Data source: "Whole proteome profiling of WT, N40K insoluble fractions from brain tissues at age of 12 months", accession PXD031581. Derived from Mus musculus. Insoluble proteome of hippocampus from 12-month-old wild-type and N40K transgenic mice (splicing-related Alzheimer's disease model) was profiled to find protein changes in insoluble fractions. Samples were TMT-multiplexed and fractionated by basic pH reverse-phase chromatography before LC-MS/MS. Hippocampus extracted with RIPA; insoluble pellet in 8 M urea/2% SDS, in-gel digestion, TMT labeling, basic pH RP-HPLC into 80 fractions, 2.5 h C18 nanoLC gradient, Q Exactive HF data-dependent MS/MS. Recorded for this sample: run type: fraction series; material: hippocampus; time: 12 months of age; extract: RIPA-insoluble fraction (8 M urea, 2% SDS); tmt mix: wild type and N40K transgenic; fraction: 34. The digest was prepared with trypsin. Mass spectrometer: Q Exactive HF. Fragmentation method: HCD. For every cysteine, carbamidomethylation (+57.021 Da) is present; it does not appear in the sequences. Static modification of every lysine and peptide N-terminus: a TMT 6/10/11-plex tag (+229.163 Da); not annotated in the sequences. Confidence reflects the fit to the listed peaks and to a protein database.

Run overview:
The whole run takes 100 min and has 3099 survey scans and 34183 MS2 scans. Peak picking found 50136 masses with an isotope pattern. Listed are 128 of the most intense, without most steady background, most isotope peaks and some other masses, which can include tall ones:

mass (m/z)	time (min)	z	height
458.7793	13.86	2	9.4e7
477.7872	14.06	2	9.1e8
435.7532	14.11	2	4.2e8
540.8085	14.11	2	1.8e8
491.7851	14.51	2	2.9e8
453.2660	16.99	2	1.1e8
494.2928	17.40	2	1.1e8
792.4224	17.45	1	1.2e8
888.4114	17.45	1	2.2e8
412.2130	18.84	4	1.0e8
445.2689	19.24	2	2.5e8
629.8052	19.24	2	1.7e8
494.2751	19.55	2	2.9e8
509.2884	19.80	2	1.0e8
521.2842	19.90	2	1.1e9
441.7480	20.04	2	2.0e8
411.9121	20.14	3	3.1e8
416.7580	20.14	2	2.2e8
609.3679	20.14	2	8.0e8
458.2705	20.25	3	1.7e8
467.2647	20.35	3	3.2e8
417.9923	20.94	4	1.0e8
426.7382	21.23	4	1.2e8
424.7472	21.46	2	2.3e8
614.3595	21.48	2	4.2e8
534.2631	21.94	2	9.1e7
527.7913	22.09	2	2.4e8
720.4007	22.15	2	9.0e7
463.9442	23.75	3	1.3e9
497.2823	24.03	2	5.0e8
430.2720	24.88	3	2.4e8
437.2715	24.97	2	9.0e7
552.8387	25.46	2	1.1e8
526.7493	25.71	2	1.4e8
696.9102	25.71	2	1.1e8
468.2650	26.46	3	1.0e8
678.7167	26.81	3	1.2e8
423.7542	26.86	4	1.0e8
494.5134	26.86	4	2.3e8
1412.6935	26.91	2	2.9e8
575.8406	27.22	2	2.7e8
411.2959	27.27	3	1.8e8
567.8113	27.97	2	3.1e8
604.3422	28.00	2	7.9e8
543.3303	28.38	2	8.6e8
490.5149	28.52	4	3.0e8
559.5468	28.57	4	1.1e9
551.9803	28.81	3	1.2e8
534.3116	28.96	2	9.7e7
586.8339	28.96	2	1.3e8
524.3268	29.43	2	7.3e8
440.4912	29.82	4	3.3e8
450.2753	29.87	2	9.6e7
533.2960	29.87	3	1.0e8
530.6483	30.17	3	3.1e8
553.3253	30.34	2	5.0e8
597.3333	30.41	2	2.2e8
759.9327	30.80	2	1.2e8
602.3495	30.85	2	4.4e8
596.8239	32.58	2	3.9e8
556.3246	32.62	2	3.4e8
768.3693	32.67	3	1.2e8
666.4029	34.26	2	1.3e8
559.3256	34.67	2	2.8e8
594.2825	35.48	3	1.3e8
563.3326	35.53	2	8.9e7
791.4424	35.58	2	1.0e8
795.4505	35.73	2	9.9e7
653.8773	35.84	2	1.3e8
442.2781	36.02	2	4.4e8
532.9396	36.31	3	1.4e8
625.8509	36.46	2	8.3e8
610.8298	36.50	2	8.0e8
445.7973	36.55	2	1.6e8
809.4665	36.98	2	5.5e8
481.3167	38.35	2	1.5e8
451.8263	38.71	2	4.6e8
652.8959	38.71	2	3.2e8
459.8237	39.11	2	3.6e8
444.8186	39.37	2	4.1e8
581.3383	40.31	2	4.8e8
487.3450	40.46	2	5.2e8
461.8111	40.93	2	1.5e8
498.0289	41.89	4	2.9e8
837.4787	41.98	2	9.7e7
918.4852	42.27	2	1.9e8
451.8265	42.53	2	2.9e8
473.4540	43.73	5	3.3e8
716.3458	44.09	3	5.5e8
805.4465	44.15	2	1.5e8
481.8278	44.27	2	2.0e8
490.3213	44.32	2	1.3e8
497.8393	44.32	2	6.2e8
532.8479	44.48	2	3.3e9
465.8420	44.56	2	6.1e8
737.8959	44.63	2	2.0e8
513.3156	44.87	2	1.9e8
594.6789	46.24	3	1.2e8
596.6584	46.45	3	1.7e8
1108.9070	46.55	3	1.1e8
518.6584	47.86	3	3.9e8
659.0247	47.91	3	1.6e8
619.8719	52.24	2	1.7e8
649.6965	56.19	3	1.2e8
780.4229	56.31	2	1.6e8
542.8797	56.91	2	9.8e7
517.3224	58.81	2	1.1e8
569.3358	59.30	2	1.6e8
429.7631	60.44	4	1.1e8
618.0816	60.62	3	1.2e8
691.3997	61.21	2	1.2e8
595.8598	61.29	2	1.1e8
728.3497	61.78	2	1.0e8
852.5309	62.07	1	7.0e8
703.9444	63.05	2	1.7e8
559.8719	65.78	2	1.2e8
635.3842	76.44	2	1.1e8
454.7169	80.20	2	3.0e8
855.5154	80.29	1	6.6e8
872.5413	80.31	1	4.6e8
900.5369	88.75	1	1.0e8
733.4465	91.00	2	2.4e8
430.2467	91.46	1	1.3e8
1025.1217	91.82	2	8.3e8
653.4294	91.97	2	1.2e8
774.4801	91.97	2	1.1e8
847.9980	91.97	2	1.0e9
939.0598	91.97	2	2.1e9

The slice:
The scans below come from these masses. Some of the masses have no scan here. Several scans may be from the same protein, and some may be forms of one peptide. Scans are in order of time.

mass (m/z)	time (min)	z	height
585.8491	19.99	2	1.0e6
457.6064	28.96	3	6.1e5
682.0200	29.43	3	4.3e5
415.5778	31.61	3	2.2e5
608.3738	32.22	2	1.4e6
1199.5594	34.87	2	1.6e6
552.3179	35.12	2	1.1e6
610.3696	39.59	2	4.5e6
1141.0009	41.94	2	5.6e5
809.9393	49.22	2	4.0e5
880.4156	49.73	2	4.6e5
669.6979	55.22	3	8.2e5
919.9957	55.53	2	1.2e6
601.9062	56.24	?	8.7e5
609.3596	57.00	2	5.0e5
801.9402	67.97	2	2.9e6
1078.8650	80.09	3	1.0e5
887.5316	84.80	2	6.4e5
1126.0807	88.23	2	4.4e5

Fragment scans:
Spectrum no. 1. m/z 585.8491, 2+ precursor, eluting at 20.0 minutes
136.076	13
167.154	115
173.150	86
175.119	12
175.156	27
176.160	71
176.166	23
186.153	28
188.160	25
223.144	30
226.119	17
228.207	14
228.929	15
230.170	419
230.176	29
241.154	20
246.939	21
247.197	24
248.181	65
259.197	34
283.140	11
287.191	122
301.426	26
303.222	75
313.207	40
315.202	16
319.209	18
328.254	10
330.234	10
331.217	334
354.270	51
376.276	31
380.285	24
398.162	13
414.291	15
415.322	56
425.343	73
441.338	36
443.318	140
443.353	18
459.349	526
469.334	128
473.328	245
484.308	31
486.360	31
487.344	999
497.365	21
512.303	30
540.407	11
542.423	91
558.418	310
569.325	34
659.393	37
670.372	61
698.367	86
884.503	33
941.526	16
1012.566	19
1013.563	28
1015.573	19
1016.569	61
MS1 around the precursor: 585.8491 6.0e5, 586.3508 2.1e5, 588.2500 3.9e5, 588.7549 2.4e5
Best candidate: GPQGEPK (confidence 90%)
Peak labels:
- 230.170: whole tag
- 259.197: a1
- 287.191: b1
- 376.276: y1
- 473.328: y2
- 484.308: a3
- 512.303: b3
- 569.325: b4
- 659.393: y4
- 670.372: a5
- 698.367: b5
- 884.503: y6

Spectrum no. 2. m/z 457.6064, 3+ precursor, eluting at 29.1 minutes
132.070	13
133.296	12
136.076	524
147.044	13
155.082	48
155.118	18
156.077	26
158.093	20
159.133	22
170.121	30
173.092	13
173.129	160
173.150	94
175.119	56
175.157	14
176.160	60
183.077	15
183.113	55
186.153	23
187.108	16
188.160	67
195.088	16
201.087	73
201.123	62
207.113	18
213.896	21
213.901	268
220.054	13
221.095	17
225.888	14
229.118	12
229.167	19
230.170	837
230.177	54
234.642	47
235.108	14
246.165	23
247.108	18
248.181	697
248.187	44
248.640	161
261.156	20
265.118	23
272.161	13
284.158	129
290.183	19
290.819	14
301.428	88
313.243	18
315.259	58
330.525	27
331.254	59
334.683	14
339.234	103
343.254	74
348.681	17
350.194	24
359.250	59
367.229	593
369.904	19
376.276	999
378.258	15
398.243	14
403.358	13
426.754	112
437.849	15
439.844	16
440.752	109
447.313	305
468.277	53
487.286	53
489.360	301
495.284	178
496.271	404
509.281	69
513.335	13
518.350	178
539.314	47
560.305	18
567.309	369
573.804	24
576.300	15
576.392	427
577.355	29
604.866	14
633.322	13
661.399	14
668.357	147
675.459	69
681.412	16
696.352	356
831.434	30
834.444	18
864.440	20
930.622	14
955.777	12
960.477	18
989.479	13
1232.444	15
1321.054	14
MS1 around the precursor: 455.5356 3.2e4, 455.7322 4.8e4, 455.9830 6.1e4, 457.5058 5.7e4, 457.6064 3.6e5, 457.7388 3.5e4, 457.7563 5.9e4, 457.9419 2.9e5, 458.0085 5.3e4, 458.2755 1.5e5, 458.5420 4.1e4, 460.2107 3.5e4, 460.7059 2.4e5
Best candidate: HEAEVSLK (confidence 99%)
Peak labels:
- 173.092: internal-EA-CO
- 173.129: internal-SL-CO
- 183.077: internal-EA-H2O
- 183.113: internal-SL-H2O
- 187.108: internal-VS
- 201.087: internal-EA
- 201.123: internal-SL
- 229.118: internal-EV
- 230.170: whole tag
- 248.640: b2++
- 284.158: b3++
- 339.234: a1
- 348.681: b4++
- 359.250: y1-NH3
- 367.229: b1
- 376.276: y1
- 468.277: a2
- 489.360: y2
- 496.271: b2
- 539.314: a3
- 567.309: b3
- 576.392: y3
- 668.357: a4
- 675.459: y4
- 696.352: b4
- 864.440: b6-H2O

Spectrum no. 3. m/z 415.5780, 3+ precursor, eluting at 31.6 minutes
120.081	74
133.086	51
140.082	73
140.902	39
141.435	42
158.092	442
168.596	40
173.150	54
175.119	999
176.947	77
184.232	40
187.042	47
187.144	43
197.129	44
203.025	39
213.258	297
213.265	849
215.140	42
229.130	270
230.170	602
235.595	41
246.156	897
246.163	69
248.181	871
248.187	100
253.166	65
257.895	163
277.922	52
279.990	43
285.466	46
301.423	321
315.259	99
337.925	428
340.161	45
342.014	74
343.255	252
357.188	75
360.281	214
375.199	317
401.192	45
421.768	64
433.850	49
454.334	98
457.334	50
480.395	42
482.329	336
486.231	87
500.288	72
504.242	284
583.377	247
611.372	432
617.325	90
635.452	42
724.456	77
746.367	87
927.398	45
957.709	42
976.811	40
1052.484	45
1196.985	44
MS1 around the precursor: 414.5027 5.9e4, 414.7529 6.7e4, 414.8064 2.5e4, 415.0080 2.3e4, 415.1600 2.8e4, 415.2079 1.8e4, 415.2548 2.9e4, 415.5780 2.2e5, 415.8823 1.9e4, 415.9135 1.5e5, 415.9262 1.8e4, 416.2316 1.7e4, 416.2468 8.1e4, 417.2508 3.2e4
Best candidate: LRELEEAR (confidence 99%)
Peak labels:
- 158.092: y1-NH3
- 175.119: y1
- 229.130: y2-NH3
- 230.170: whole tag
- 246.156: y2
- 315.259: a1
- 343.255: b1
- 357.188: y3-H2O
- 375.199: y3
- 482.329: b2-NH3
- 486.231: y4-H2O
- 500.288: b6++
- 504.242: y4
- 611.372: b3-NH3
- 617.325: y5
- 724.456: b4-NH3
- 746.367: y6

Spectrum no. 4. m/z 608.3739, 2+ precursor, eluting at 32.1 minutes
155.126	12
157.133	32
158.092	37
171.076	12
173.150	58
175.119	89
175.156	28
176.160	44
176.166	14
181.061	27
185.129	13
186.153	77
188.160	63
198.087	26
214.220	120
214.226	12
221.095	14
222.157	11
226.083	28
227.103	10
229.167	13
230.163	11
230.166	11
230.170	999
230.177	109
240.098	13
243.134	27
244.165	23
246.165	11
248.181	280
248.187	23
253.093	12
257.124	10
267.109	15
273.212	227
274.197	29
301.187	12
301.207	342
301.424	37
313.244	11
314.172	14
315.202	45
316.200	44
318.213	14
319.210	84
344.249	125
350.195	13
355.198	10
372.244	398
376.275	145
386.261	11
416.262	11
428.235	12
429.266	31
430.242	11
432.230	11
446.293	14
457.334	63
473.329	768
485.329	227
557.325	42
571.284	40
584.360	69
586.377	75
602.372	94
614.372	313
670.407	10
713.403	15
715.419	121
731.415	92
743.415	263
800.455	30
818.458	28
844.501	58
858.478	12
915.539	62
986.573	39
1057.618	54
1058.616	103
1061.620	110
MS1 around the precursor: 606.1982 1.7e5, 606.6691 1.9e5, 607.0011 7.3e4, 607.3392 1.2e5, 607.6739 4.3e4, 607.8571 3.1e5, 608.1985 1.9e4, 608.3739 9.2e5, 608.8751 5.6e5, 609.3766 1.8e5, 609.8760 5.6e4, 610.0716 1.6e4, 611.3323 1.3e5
Best candidate: AALEEPK (confidence 99%)
Peak labels:
- 157.133: internal-AL-CO
- 185.129: internal-AL
- 227.103: internal-EP
- 230.170: whole tag
- 243.134: internal-LE
- 273.212: a1
- 301.207: b1
- 314.172: internal-ALE
- 344.249: a2
- 372.244: b2
- 376.275: y1
- 457.334: a3
- 473.329: y2
- 485.329: b3
- 584.360: y3-H2O
- 586.377: a4
- 602.372: y3
- 614.372: b4
- 713.403: y4-H2O
- 715.419: a5
- 731.415: y4
- 743.415: b5
- 844.501: y5
- 915.539: y6

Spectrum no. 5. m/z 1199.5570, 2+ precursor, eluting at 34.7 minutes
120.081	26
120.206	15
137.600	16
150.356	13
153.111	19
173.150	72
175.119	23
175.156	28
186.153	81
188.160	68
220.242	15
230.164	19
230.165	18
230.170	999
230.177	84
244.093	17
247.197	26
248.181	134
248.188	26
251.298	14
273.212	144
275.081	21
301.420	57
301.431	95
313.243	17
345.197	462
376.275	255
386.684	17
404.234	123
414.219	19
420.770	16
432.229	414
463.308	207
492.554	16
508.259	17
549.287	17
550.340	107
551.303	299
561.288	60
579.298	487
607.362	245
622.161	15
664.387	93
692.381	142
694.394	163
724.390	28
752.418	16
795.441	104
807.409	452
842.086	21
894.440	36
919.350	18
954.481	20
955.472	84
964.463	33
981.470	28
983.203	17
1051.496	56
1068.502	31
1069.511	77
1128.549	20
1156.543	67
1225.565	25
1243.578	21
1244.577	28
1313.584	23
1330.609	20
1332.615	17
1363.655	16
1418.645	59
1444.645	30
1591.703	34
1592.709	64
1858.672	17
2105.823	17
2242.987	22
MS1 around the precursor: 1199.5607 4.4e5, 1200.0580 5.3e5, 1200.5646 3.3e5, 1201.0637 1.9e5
Best candidate: DSFIDSSSSSSNCTSGSSK (confidence 99%)
Peak labels:
- 120.081: immonium F
- 230.170: whole tag
- 275.081: internal-NC
- 345.197: b1
- 376.275: y1
- 404.234: a2
- 414.219: b2-H2O
- 432.229: b2
- 463.308: y2
- 550.340: y3
- 551.303: a3
- 561.288: b3-H2O
- 579.298: b3
- 607.362: y4
- 664.387: a4
- 692.381: b4
- 694.394: y5
- 795.441: y6
- 807.409: b5
- 894.440: b6
- 955.472: y7
- 981.470: b7
- 1051.496: y8-H2O
- 1068.502: b8
- 1069.511: y8
- 1156.543: y9
- 1225.565: y10-H2O
- 1243.578: y10
- 1244.577: y10 M+1
- 1313.584: y11-NH3
- 1330.609: y11
- 1591.703: y14
- 1592.709: y14 M+1

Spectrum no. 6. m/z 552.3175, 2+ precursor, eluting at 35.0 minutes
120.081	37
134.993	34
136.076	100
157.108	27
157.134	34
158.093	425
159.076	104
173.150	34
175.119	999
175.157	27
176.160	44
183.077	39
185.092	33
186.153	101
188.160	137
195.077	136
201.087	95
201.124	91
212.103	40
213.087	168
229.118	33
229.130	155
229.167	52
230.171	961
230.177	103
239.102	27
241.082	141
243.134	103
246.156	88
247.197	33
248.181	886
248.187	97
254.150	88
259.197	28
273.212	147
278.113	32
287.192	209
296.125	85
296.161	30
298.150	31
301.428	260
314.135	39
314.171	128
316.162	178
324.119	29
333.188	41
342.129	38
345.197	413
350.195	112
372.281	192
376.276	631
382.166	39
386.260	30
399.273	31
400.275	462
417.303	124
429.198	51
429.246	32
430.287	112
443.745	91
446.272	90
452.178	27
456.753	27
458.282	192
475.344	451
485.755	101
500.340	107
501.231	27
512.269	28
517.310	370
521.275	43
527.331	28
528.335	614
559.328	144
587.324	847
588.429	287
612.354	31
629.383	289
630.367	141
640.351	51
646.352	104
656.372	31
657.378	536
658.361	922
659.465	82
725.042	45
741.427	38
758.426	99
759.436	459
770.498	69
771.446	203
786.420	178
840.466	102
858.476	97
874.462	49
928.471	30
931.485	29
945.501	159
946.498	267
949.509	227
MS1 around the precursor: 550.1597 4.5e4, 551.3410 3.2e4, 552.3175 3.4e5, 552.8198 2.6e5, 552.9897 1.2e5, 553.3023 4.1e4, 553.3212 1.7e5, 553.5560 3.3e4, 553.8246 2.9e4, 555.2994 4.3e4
Best candidate: DLEAISAR (confidence 99%)
Peak labels:
- 157.108: y1-H2O
- 158.093: y1-NH3
- 175.119: y1
- 229.130: y2-NH3
- 230.171: whole tag
- 246.156: y2
- 296.161: internal-LEA-H2O
- 314.171: internal-LEA
- 316.162: y3-NH3
- 333.188: y3
- 345.197: b1
- 429.246: y4-NH3
- 430.287: a2
- 446.272: y4
- 458.282: b2
- 517.310: y5
- 559.328: a3
- 587.324: b3
- 630.367: a4
- 640.351: b4-H2O
- 646.352: y6
- 658.361: b4
- 741.427: y7-H2O
- 759.436: y7
- 771.446: b5
- 840.466: b6-H2O
- 858.476: b6

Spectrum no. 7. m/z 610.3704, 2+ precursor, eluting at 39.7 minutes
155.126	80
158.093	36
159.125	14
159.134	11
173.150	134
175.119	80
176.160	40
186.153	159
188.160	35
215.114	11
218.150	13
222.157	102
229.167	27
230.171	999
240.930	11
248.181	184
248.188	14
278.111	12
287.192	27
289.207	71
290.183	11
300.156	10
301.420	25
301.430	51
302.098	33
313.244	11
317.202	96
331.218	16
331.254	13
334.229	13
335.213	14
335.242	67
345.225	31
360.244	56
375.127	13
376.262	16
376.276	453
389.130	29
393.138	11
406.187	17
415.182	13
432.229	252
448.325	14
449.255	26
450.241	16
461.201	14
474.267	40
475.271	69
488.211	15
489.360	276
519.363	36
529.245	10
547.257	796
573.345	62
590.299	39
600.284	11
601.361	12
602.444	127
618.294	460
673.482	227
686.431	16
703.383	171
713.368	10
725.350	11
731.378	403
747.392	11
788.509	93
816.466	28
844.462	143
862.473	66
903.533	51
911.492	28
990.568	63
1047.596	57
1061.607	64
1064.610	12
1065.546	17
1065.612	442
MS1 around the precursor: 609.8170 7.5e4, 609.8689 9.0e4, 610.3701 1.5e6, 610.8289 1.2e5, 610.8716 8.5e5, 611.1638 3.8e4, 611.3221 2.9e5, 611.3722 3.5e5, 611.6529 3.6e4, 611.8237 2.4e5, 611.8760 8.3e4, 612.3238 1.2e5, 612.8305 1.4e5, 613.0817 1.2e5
Best candidate: SDDALLK (confidence 99%)
Peak labels:
- 230.171: whole tag
- 289.207: a1
- 300.156: internal-DAL
- 302.098: internal-DDA
- 317.202: b1
- 376.276: y1
- 415.182: internal-DDAL
- 432.229: b2
- 489.360: y2
- 529.245: b3-H2O
- 547.257: b3
- 590.299: a4
- 600.284: b4-H2O
- 601.361: prec-H2O++
- 602.444: y3
- 618.294: b4
- 673.482: y4
- 703.383: a5
- 713.368: b5-H2O
- 731.378: b5
- 788.509: y5
- 816.466: a6
- 844.462: b6
- 903.533: y6

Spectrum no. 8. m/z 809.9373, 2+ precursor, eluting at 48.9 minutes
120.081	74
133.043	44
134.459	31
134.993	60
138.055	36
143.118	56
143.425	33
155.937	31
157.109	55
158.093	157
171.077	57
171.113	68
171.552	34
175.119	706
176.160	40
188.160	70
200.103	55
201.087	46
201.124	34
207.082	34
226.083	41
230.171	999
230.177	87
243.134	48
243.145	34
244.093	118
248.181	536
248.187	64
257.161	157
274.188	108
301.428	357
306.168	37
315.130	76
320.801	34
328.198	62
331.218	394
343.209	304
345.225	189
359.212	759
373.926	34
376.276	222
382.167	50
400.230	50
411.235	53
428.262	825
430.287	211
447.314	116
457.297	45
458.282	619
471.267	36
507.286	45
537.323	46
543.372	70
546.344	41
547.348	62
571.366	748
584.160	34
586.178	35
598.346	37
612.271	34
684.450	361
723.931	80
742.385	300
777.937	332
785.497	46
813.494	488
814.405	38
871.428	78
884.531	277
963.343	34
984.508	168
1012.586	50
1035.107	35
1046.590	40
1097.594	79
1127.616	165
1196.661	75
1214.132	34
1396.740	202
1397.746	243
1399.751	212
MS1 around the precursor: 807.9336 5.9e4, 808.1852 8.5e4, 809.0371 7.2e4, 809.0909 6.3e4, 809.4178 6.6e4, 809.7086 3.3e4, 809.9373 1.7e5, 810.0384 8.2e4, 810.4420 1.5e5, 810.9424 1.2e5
Best candidate: EVLLEAQDM[Oxidation]AVR (confidence 99%)
Peak labels:
- 143.118: internal-AV-CO
- 157.109: y1-H2O
- 158.093: y1-NH3
- 171.113: internal-AV
- 175.119: y1
- 200.103: internal-AQ
- 201.087: internal-EA
- 230.171: whole tag
- 243.134: internal-LE
- 244.093: internal-QD
- 257.161: y2-NH3
- 274.188: y2
- 315.130: internal-AQD
- 328.198: y3-NH3
- 331.218: a1
- 345.225: y3
- 359.212: b1
- 428.262: y4-CH4SO
- 430.287: a2
- 458.282: b2
- 543.372: a3
- 571.366: b3
- 684.450: b4
- 742.385: y7-CH4SO
- 777.937: prec-CH4SO++
- 785.497: a5
- 813.494: b5
- 871.428: y8-CH4SO
- 884.531: b6
- 984.508: y9-CH4SO
- 1012.586: b7
- 1097.594: y10-CH4SO
- 1127.616: b8
- 1196.661: y11-CH4SO

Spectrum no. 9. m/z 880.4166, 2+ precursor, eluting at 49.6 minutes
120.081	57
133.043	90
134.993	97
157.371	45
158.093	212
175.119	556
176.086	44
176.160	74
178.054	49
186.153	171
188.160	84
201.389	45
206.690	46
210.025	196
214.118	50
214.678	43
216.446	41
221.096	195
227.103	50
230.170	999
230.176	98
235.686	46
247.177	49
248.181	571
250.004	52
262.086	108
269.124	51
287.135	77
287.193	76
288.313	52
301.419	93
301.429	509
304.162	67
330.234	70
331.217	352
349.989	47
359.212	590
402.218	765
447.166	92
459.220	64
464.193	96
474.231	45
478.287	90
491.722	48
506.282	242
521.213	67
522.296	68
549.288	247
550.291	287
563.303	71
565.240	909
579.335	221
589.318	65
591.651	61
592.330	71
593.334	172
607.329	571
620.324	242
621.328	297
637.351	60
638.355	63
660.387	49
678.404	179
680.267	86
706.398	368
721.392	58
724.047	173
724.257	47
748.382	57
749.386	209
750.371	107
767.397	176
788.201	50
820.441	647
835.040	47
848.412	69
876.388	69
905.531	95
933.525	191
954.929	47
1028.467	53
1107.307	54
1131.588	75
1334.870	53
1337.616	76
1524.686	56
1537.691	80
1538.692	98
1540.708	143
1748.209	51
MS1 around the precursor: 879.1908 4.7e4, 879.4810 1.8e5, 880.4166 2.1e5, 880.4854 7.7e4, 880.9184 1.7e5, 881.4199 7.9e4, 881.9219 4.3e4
Best candidate: EFTVNIM[Oxidation]DTCER (confidence 99%)
Peak labels:
- 120.081: immonium F
- 133.043: immonium C(cam)
- 158.093: y1-NH3
- 175.119: y1
- 230.170: whole tag
- 287.135: y2-NH3
- 304.162: y2
- 331.217: a1
- 359.212: b1
- 447.166: y3-NH3
- 464.193: y3
- 478.287: a2
- 506.282: b2
- 565.240: y4
- 579.335: a3
- 589.318: b3-H2O
- 607.329: b3
- 678.404: a4
- 680.267: y5
- 706.398: b4
- 820.441: b5
- 848.412: prec-CH4SO++
- 876.388: y7-CH4SO
- 905.531: a6
- 933.525: b6
- 1131.588: b8-CH4SO
- 1337.616: y11-CH4SO

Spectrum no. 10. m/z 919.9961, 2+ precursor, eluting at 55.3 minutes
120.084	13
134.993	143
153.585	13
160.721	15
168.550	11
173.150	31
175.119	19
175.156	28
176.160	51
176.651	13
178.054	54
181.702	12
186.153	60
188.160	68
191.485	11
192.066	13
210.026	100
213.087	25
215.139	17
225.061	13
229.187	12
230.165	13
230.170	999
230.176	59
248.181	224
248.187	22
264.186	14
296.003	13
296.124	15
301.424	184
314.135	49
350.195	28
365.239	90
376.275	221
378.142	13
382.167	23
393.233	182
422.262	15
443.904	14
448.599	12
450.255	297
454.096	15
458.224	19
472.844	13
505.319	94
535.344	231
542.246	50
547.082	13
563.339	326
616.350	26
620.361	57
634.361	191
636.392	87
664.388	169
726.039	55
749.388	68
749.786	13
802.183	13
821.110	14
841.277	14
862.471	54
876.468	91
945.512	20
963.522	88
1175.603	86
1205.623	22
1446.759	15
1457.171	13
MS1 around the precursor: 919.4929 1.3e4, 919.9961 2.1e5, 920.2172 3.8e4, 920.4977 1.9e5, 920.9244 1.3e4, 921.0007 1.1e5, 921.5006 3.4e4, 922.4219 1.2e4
Best candidate: YGLTPDTLDEEK (confidence 99%)
Peak labels:
- 213.087: internal-PD
- 215.139: internal-LT
- 230.170: whole tag
- 296.124: internal-TPD-H2O
- 314.135: internal-TPD
- 365.239: a1
- 376.275: y1
- 393.233: b1
- 422.262: a2
- 450.255: b2
- 505.319: y2
- 535.344: a3
- 542.246: internal-PDTLD
- 563.339: b3
- 616.350: y3-H2O
- 634.361: y3
- 636.392: a4
- 664.388: b4
- 749.388: y4
- 862.471: y5
- 876.468: b6
- 945.512: y6-H2O
- 963.522: y6
- 1175.603: y8
- 1205.623: b9
- 1446.759: y11

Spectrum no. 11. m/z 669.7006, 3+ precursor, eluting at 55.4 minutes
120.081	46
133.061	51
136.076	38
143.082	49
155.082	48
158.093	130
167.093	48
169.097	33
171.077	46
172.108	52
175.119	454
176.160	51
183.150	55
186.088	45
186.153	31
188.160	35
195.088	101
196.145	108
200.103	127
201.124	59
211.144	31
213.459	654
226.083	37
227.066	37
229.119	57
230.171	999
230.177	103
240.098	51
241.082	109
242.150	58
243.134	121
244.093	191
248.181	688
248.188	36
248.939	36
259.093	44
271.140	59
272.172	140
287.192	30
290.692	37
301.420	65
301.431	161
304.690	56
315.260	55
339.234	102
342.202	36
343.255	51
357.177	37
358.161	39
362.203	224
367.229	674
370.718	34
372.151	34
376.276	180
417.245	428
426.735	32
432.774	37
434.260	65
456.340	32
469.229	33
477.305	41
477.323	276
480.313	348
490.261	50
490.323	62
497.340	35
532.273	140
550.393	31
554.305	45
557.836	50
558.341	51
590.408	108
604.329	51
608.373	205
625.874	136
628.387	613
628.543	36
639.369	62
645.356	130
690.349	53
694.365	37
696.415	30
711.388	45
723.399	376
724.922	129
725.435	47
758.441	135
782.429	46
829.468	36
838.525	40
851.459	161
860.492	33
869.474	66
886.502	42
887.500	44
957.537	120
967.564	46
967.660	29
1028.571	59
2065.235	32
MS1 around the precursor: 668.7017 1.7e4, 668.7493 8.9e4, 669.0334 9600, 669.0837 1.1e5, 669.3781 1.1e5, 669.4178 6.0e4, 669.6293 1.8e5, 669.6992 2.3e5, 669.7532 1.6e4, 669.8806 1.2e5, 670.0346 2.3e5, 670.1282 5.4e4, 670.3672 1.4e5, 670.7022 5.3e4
Best candidate: HLQDQQAAQILDLER (confidence 99%)
Peak labels:
- 158.093: y1-NH3
- 175.119: y1
- 230.171: whole tag
- 271.140: internal-QAA
- 304.690: b3++
- 339.234: a1
- 342.202: internal-ILD
- 357.177: internal-LQD
- 358.161: internal-DLE
- 362.203: b4++
- 367.229: b1
- 370.718: y6-H2O++
- 372.151: internal-QDQ
- 417.245: y3
- 480.313: b2
- 490.261: b6++
- 532.273: y4
- 608.373: b3
- 645.356: y5
- 723.399: b4
- 758.441: y6
- 851.459: b5
- 869.474: y7-NH3
- 886.502: y7
- 887.500: y7 M+1
- 957.537: y8
- 1028.571: y9
Probable second peptide in the scan: LLGDPLEEEAPEGRPR, charge 3, m/z 669.70; its peaks: y2 272.172, b2 456.340, b4 628.387, y6 711.388, b5 725.435, y7 782.429, b6 838.525, b7 967.564

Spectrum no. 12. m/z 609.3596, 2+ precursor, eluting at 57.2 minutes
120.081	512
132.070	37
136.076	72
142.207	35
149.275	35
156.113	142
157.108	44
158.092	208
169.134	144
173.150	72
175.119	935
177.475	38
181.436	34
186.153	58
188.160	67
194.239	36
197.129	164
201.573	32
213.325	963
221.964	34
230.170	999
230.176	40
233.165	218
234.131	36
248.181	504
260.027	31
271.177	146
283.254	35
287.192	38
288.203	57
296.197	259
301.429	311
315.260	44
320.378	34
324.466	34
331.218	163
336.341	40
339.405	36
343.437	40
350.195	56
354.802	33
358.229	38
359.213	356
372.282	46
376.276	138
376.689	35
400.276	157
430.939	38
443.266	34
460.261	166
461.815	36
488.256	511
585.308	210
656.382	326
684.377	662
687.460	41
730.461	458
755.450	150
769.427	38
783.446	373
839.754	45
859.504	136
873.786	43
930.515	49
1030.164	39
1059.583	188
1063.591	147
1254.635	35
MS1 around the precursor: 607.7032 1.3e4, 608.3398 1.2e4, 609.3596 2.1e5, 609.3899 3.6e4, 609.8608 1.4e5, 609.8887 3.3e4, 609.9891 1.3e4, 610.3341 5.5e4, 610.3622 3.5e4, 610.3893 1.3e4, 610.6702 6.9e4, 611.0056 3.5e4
Best candidate: EEPVVFLR (confidence 99%)
Peak labels:
- 120.081: immonium F
- 157.108: y1-H2O
- 158.092: y1-NH3
- 169.134: internal-PV-CO
- 175.119: y1
- 197.129: internal-PV
- 230.170: whole tag
- 271.177: y2-NH3
- 288.203: y2
- 296.197: internal-PVV
- 331.218: a1
- 359.213: b1
- 443.266: internal-PVVF
- 460.261: a2
- 488.256: b2
- 585.308: b3
- 656.382: a4
- 684.377: b4
- 730.461: y6
- 755.450: a5
- 783.446: b5
- 859.504: y7
- 930.515: b6

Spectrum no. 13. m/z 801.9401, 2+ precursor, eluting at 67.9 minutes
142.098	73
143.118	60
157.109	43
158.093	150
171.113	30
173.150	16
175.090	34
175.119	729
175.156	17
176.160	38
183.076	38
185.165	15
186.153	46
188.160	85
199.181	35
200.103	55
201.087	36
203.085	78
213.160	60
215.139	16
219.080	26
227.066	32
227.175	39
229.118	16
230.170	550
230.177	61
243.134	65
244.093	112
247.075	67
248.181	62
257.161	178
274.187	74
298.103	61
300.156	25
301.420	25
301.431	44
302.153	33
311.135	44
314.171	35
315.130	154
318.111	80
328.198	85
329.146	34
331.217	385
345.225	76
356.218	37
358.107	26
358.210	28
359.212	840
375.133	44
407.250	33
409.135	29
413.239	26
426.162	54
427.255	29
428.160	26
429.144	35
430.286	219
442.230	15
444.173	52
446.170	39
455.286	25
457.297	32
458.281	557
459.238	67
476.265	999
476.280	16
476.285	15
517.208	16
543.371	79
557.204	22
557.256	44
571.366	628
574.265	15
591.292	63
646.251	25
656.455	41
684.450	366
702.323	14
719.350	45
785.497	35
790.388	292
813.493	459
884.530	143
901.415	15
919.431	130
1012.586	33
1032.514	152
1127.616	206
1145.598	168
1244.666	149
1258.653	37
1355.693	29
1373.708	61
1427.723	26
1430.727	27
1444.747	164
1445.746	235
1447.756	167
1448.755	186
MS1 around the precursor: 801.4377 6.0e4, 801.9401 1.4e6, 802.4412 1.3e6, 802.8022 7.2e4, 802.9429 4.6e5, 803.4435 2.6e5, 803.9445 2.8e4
Compared with scan 8, the neutral mass is about 15.99 Da lighter. The peaks in common include scan 8's b4, b5, b6, b7, b8, y1, y2 and y3.
Best candidate: EVLLEAQDMAVR (confidence 99%)
Peak labels:
- 143.118: internal-AV-CO
- 157.109: y1-H2O
- 158.093: y1-NH3
- 171.113: internal-AV
- 175.090: internal-MA-CO
- 175.119: y1
- 183.076: internal-EA-H2O
- 185.165: internal-VL-CO
- 199.181: internal-LL-CO
- 200.103: internal-AQ
- 201.087: internal-EA
- 203.085: internal-MA
- 213.160: internal-VL
- 215.139: internal-LE-CO
- 219.080: internal-DM-CO
- 227.175: internal-LL
- 230.170: whole tag
- 243.134: internal-LE
- 244.093: internal-QD
- 247.075: internal-DM
- 257.161: y2-NH3
- 274.187: y2
- 302.153: internal-MAV
- 311.135: internal-EAQ-H2O
- 314.171: internal-LEA
- 315.130: internal-AQD
- 318.111: internal-DMA
- 328.198: y3-NH3
- 329.146: internal-EAQ
- 331.217: a1
- 345.225: y3
- 356.218: internal-LLE
- 359.212: b1
- 375.133: internal-QDM
- 427.255: internal-LLEA
- 430.286: a2
- 442.230: internal-LEAQ
- 444.173: internal-EAQD
- 446.170: internal-AQDM
- 455.286: internal-VLLE
- 458.281: b2
- 459.238: y4-NH3
- 476.265: y4
- 543.371: a3
- 571.366: b3
- 574.265: y5-NH3
- 591.292: y5
- 656.455: a4
- 684.450: b4
- 702.323: y6-NH3
- 719.350: y6
- 785.497: a5
- 790.388: y7
- 813.493: b5
- 884.530: b6
- 901.415: y8-H2O
- 919.431: y8
- 1012.586: b7
- 1032.514: y9
- 1127.616: b8
- 1145.598: y10
- 1244.666: y11
- 1258.653: b9

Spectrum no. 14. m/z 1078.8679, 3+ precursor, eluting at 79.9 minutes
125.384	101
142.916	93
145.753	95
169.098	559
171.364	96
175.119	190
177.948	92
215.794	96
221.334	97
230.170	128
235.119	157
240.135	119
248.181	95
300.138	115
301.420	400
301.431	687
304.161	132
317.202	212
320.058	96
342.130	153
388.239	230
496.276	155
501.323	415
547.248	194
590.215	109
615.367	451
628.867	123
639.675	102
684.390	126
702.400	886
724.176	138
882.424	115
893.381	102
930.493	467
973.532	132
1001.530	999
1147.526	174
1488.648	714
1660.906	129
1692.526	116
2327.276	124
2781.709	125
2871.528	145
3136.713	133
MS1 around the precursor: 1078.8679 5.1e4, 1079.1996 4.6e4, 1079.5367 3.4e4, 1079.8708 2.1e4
Best candidate: SAINSPMAPALVDIHPEDTQLEENEER (confidence 90%)
Peak labels:
- 169.098: internal-AP
- 175.119: y1
- 230.170: whole tag
- 235.119: internal-HP
- 240.135: internal-APA
- 300.138: internal-PMA
- 304.161: y2
- 317.202: b1
- 342.130: internal-PED
- 388.239: b2
- 496.276: internal-PALVD
- 501.323: b3
- 547.248: y4
- 615.367: b4
- 684.390: b5-H2O
- 702.400: b5
- 930.493: b7
- 973.532: a8
- 1001.530: b8
- 1147.526: y9
- 1488.648: y12

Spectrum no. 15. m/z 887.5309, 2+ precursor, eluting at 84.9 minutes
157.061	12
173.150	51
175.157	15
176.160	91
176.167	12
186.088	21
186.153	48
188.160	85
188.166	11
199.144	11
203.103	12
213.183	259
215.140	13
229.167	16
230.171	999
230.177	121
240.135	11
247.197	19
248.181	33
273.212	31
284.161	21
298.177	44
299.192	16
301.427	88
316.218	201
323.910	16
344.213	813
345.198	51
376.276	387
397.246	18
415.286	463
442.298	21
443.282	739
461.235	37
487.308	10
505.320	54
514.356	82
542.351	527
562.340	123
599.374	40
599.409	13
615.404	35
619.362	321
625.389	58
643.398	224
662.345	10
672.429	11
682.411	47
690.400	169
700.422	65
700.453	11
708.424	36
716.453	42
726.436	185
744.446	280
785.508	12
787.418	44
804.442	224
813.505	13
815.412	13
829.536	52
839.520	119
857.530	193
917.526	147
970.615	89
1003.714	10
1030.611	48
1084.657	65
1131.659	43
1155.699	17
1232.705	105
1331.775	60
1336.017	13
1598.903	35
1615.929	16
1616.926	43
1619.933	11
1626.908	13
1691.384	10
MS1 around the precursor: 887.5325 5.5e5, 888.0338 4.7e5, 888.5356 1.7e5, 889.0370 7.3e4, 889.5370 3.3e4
Best candidate: NVVTTLLNAGGEK (confidence 99%)
Peak labels:
- 186.088: internal-NA
- 199.144: internal-VV
- 203.103: internal-TT
- 215.140: internal-TL
- 230.171: whole tag
- 316.218: a1
- 344.213: b1
- 376.276: y1
- 415.286: a2
- 443.282: b2
- 487.308: y2-H2O
- 505.320: y2
- 514.356: a3
- 542.351: b3
- 562.340: y3
- 615.404: a4
- 619.362: y4
- 625.389: b4-H2O
- 643.398: b4
- 690.400: y5
- 716.453: a5
- 726.436: b5-H2O
- 744.446: b5
- 787.418: y6-NH3
- 804.442: y6
- 829.536: a6
- 839.520: b6-H2O
- 857.530: b6
- 917.526: y7
- 970.615: b7
- 1030.611: y8
- 1084.657: b8
- 1131.659: y9
- 1155.699: b9
- 1232.705: y10
- 1331.775: y11

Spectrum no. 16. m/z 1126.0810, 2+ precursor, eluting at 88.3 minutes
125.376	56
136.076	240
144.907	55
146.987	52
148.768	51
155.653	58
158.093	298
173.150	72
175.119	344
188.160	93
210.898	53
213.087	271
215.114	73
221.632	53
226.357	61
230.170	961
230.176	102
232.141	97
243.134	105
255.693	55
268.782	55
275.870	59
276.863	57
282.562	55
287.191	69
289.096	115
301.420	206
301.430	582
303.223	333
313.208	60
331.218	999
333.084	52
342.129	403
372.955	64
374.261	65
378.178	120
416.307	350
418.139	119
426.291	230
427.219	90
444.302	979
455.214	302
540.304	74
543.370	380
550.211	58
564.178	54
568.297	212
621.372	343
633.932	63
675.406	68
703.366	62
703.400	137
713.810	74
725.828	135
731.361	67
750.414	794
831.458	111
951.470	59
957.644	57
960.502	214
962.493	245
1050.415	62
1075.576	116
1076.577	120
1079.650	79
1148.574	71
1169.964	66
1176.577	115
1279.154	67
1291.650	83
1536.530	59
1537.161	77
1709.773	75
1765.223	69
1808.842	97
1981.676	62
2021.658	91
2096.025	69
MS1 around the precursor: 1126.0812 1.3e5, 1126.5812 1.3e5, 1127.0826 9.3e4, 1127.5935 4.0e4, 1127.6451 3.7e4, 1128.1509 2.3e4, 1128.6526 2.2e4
Best candidate: TIVCQESELPDELLYGR (confidence 99%)
Peak labels:
- 136.076: immonium Y
- 158.093: y1-NH3
- 175.119: y1
- 213.087: internal-PD
- 215.114: y2-NH3
- 230.170: whole tag
- 232.141: y2
- 243.134: internal-EL
- 289.096: internal-CQ
- 303.223: a1
- 331.218: b1
- 342.129: internal-PDE
- 378.178: y3-NH3
- 416.307: a2
- 418.139: internal-CQE
- 426.291: b2-H2O
- 427.219: internal-SELP
- 444.302: b2
- 455.214: internal-ELPD
- 543.370: b3
- 568.297: internal-PDELL
- 621.372: y5
- 675.406: a4
- 703.400: b4
- 731.361: internal-PDELLY
- 750.414: y6
- 831.458: b5
- 960.502: b6
- 962.493: y8
- 1075.576: y9
- 1076.577: y9 M+1
- 1148.574: a8
- 1176.577: b8
- 1291.650: y11

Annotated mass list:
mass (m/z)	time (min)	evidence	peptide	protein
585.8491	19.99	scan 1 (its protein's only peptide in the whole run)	GPQGEPK	Gprin2 (rests on one peptide)
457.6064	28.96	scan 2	HEAEVSLK	Pcnt
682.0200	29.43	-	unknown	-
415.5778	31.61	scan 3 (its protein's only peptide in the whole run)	LRELEEAR	Ccdc102a (rests on one peptide)
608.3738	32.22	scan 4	AALEEPK	Atxn2
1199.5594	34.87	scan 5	DSFIDSSSSSSNCTSGSSK	Atxn2
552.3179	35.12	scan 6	DLEAISAR	Sptbn2
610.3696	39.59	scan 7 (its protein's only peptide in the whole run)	SDDALLK	Psmd4 (or a close relative) (rests on one peptide)
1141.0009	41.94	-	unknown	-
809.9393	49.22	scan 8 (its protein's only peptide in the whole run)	EVLLEAQDM[Oxidation]AVR	Mrpl22 (rests on one peptide)
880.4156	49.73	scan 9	EFTVNIM[Oxidation]DTCER	Dnaja3
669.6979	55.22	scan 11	HLQDQQAAQILDLER	Pcnt
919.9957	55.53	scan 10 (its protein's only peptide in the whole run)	YGLTPDTLDEEK	Tenm2 (rests on one peptide)
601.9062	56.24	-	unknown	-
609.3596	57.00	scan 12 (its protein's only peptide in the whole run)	EEPVVFLR	Pald1 (rests on one peptide)
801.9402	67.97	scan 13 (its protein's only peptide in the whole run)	EVLLEAQDMAVR	Mrpl22 (rests on one peptide)
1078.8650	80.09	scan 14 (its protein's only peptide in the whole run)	SAINSPMAPALVDIHPEDTQLEENEER	Parvb (rests on one peptide)
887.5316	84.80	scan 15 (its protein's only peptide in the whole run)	NVVTTLLNAGGEK	Emsy (rests on one peptide)
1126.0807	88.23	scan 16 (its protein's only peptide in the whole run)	TIVCQESELPDELLYGR	Lancl2 (rests on one peptide)

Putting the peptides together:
- Scans 2 and 11: 2 peptides of Pericentrin (Pcnt, P48725). These scans cover residues 272-279 and 548-562 of its 2898 residues.
- Scans 4 and 5: 2 peptides of Ataxin 2 (Atxn2, F6U2C2). These scans cover residues 502-520 and 905-911 of its 929 residues.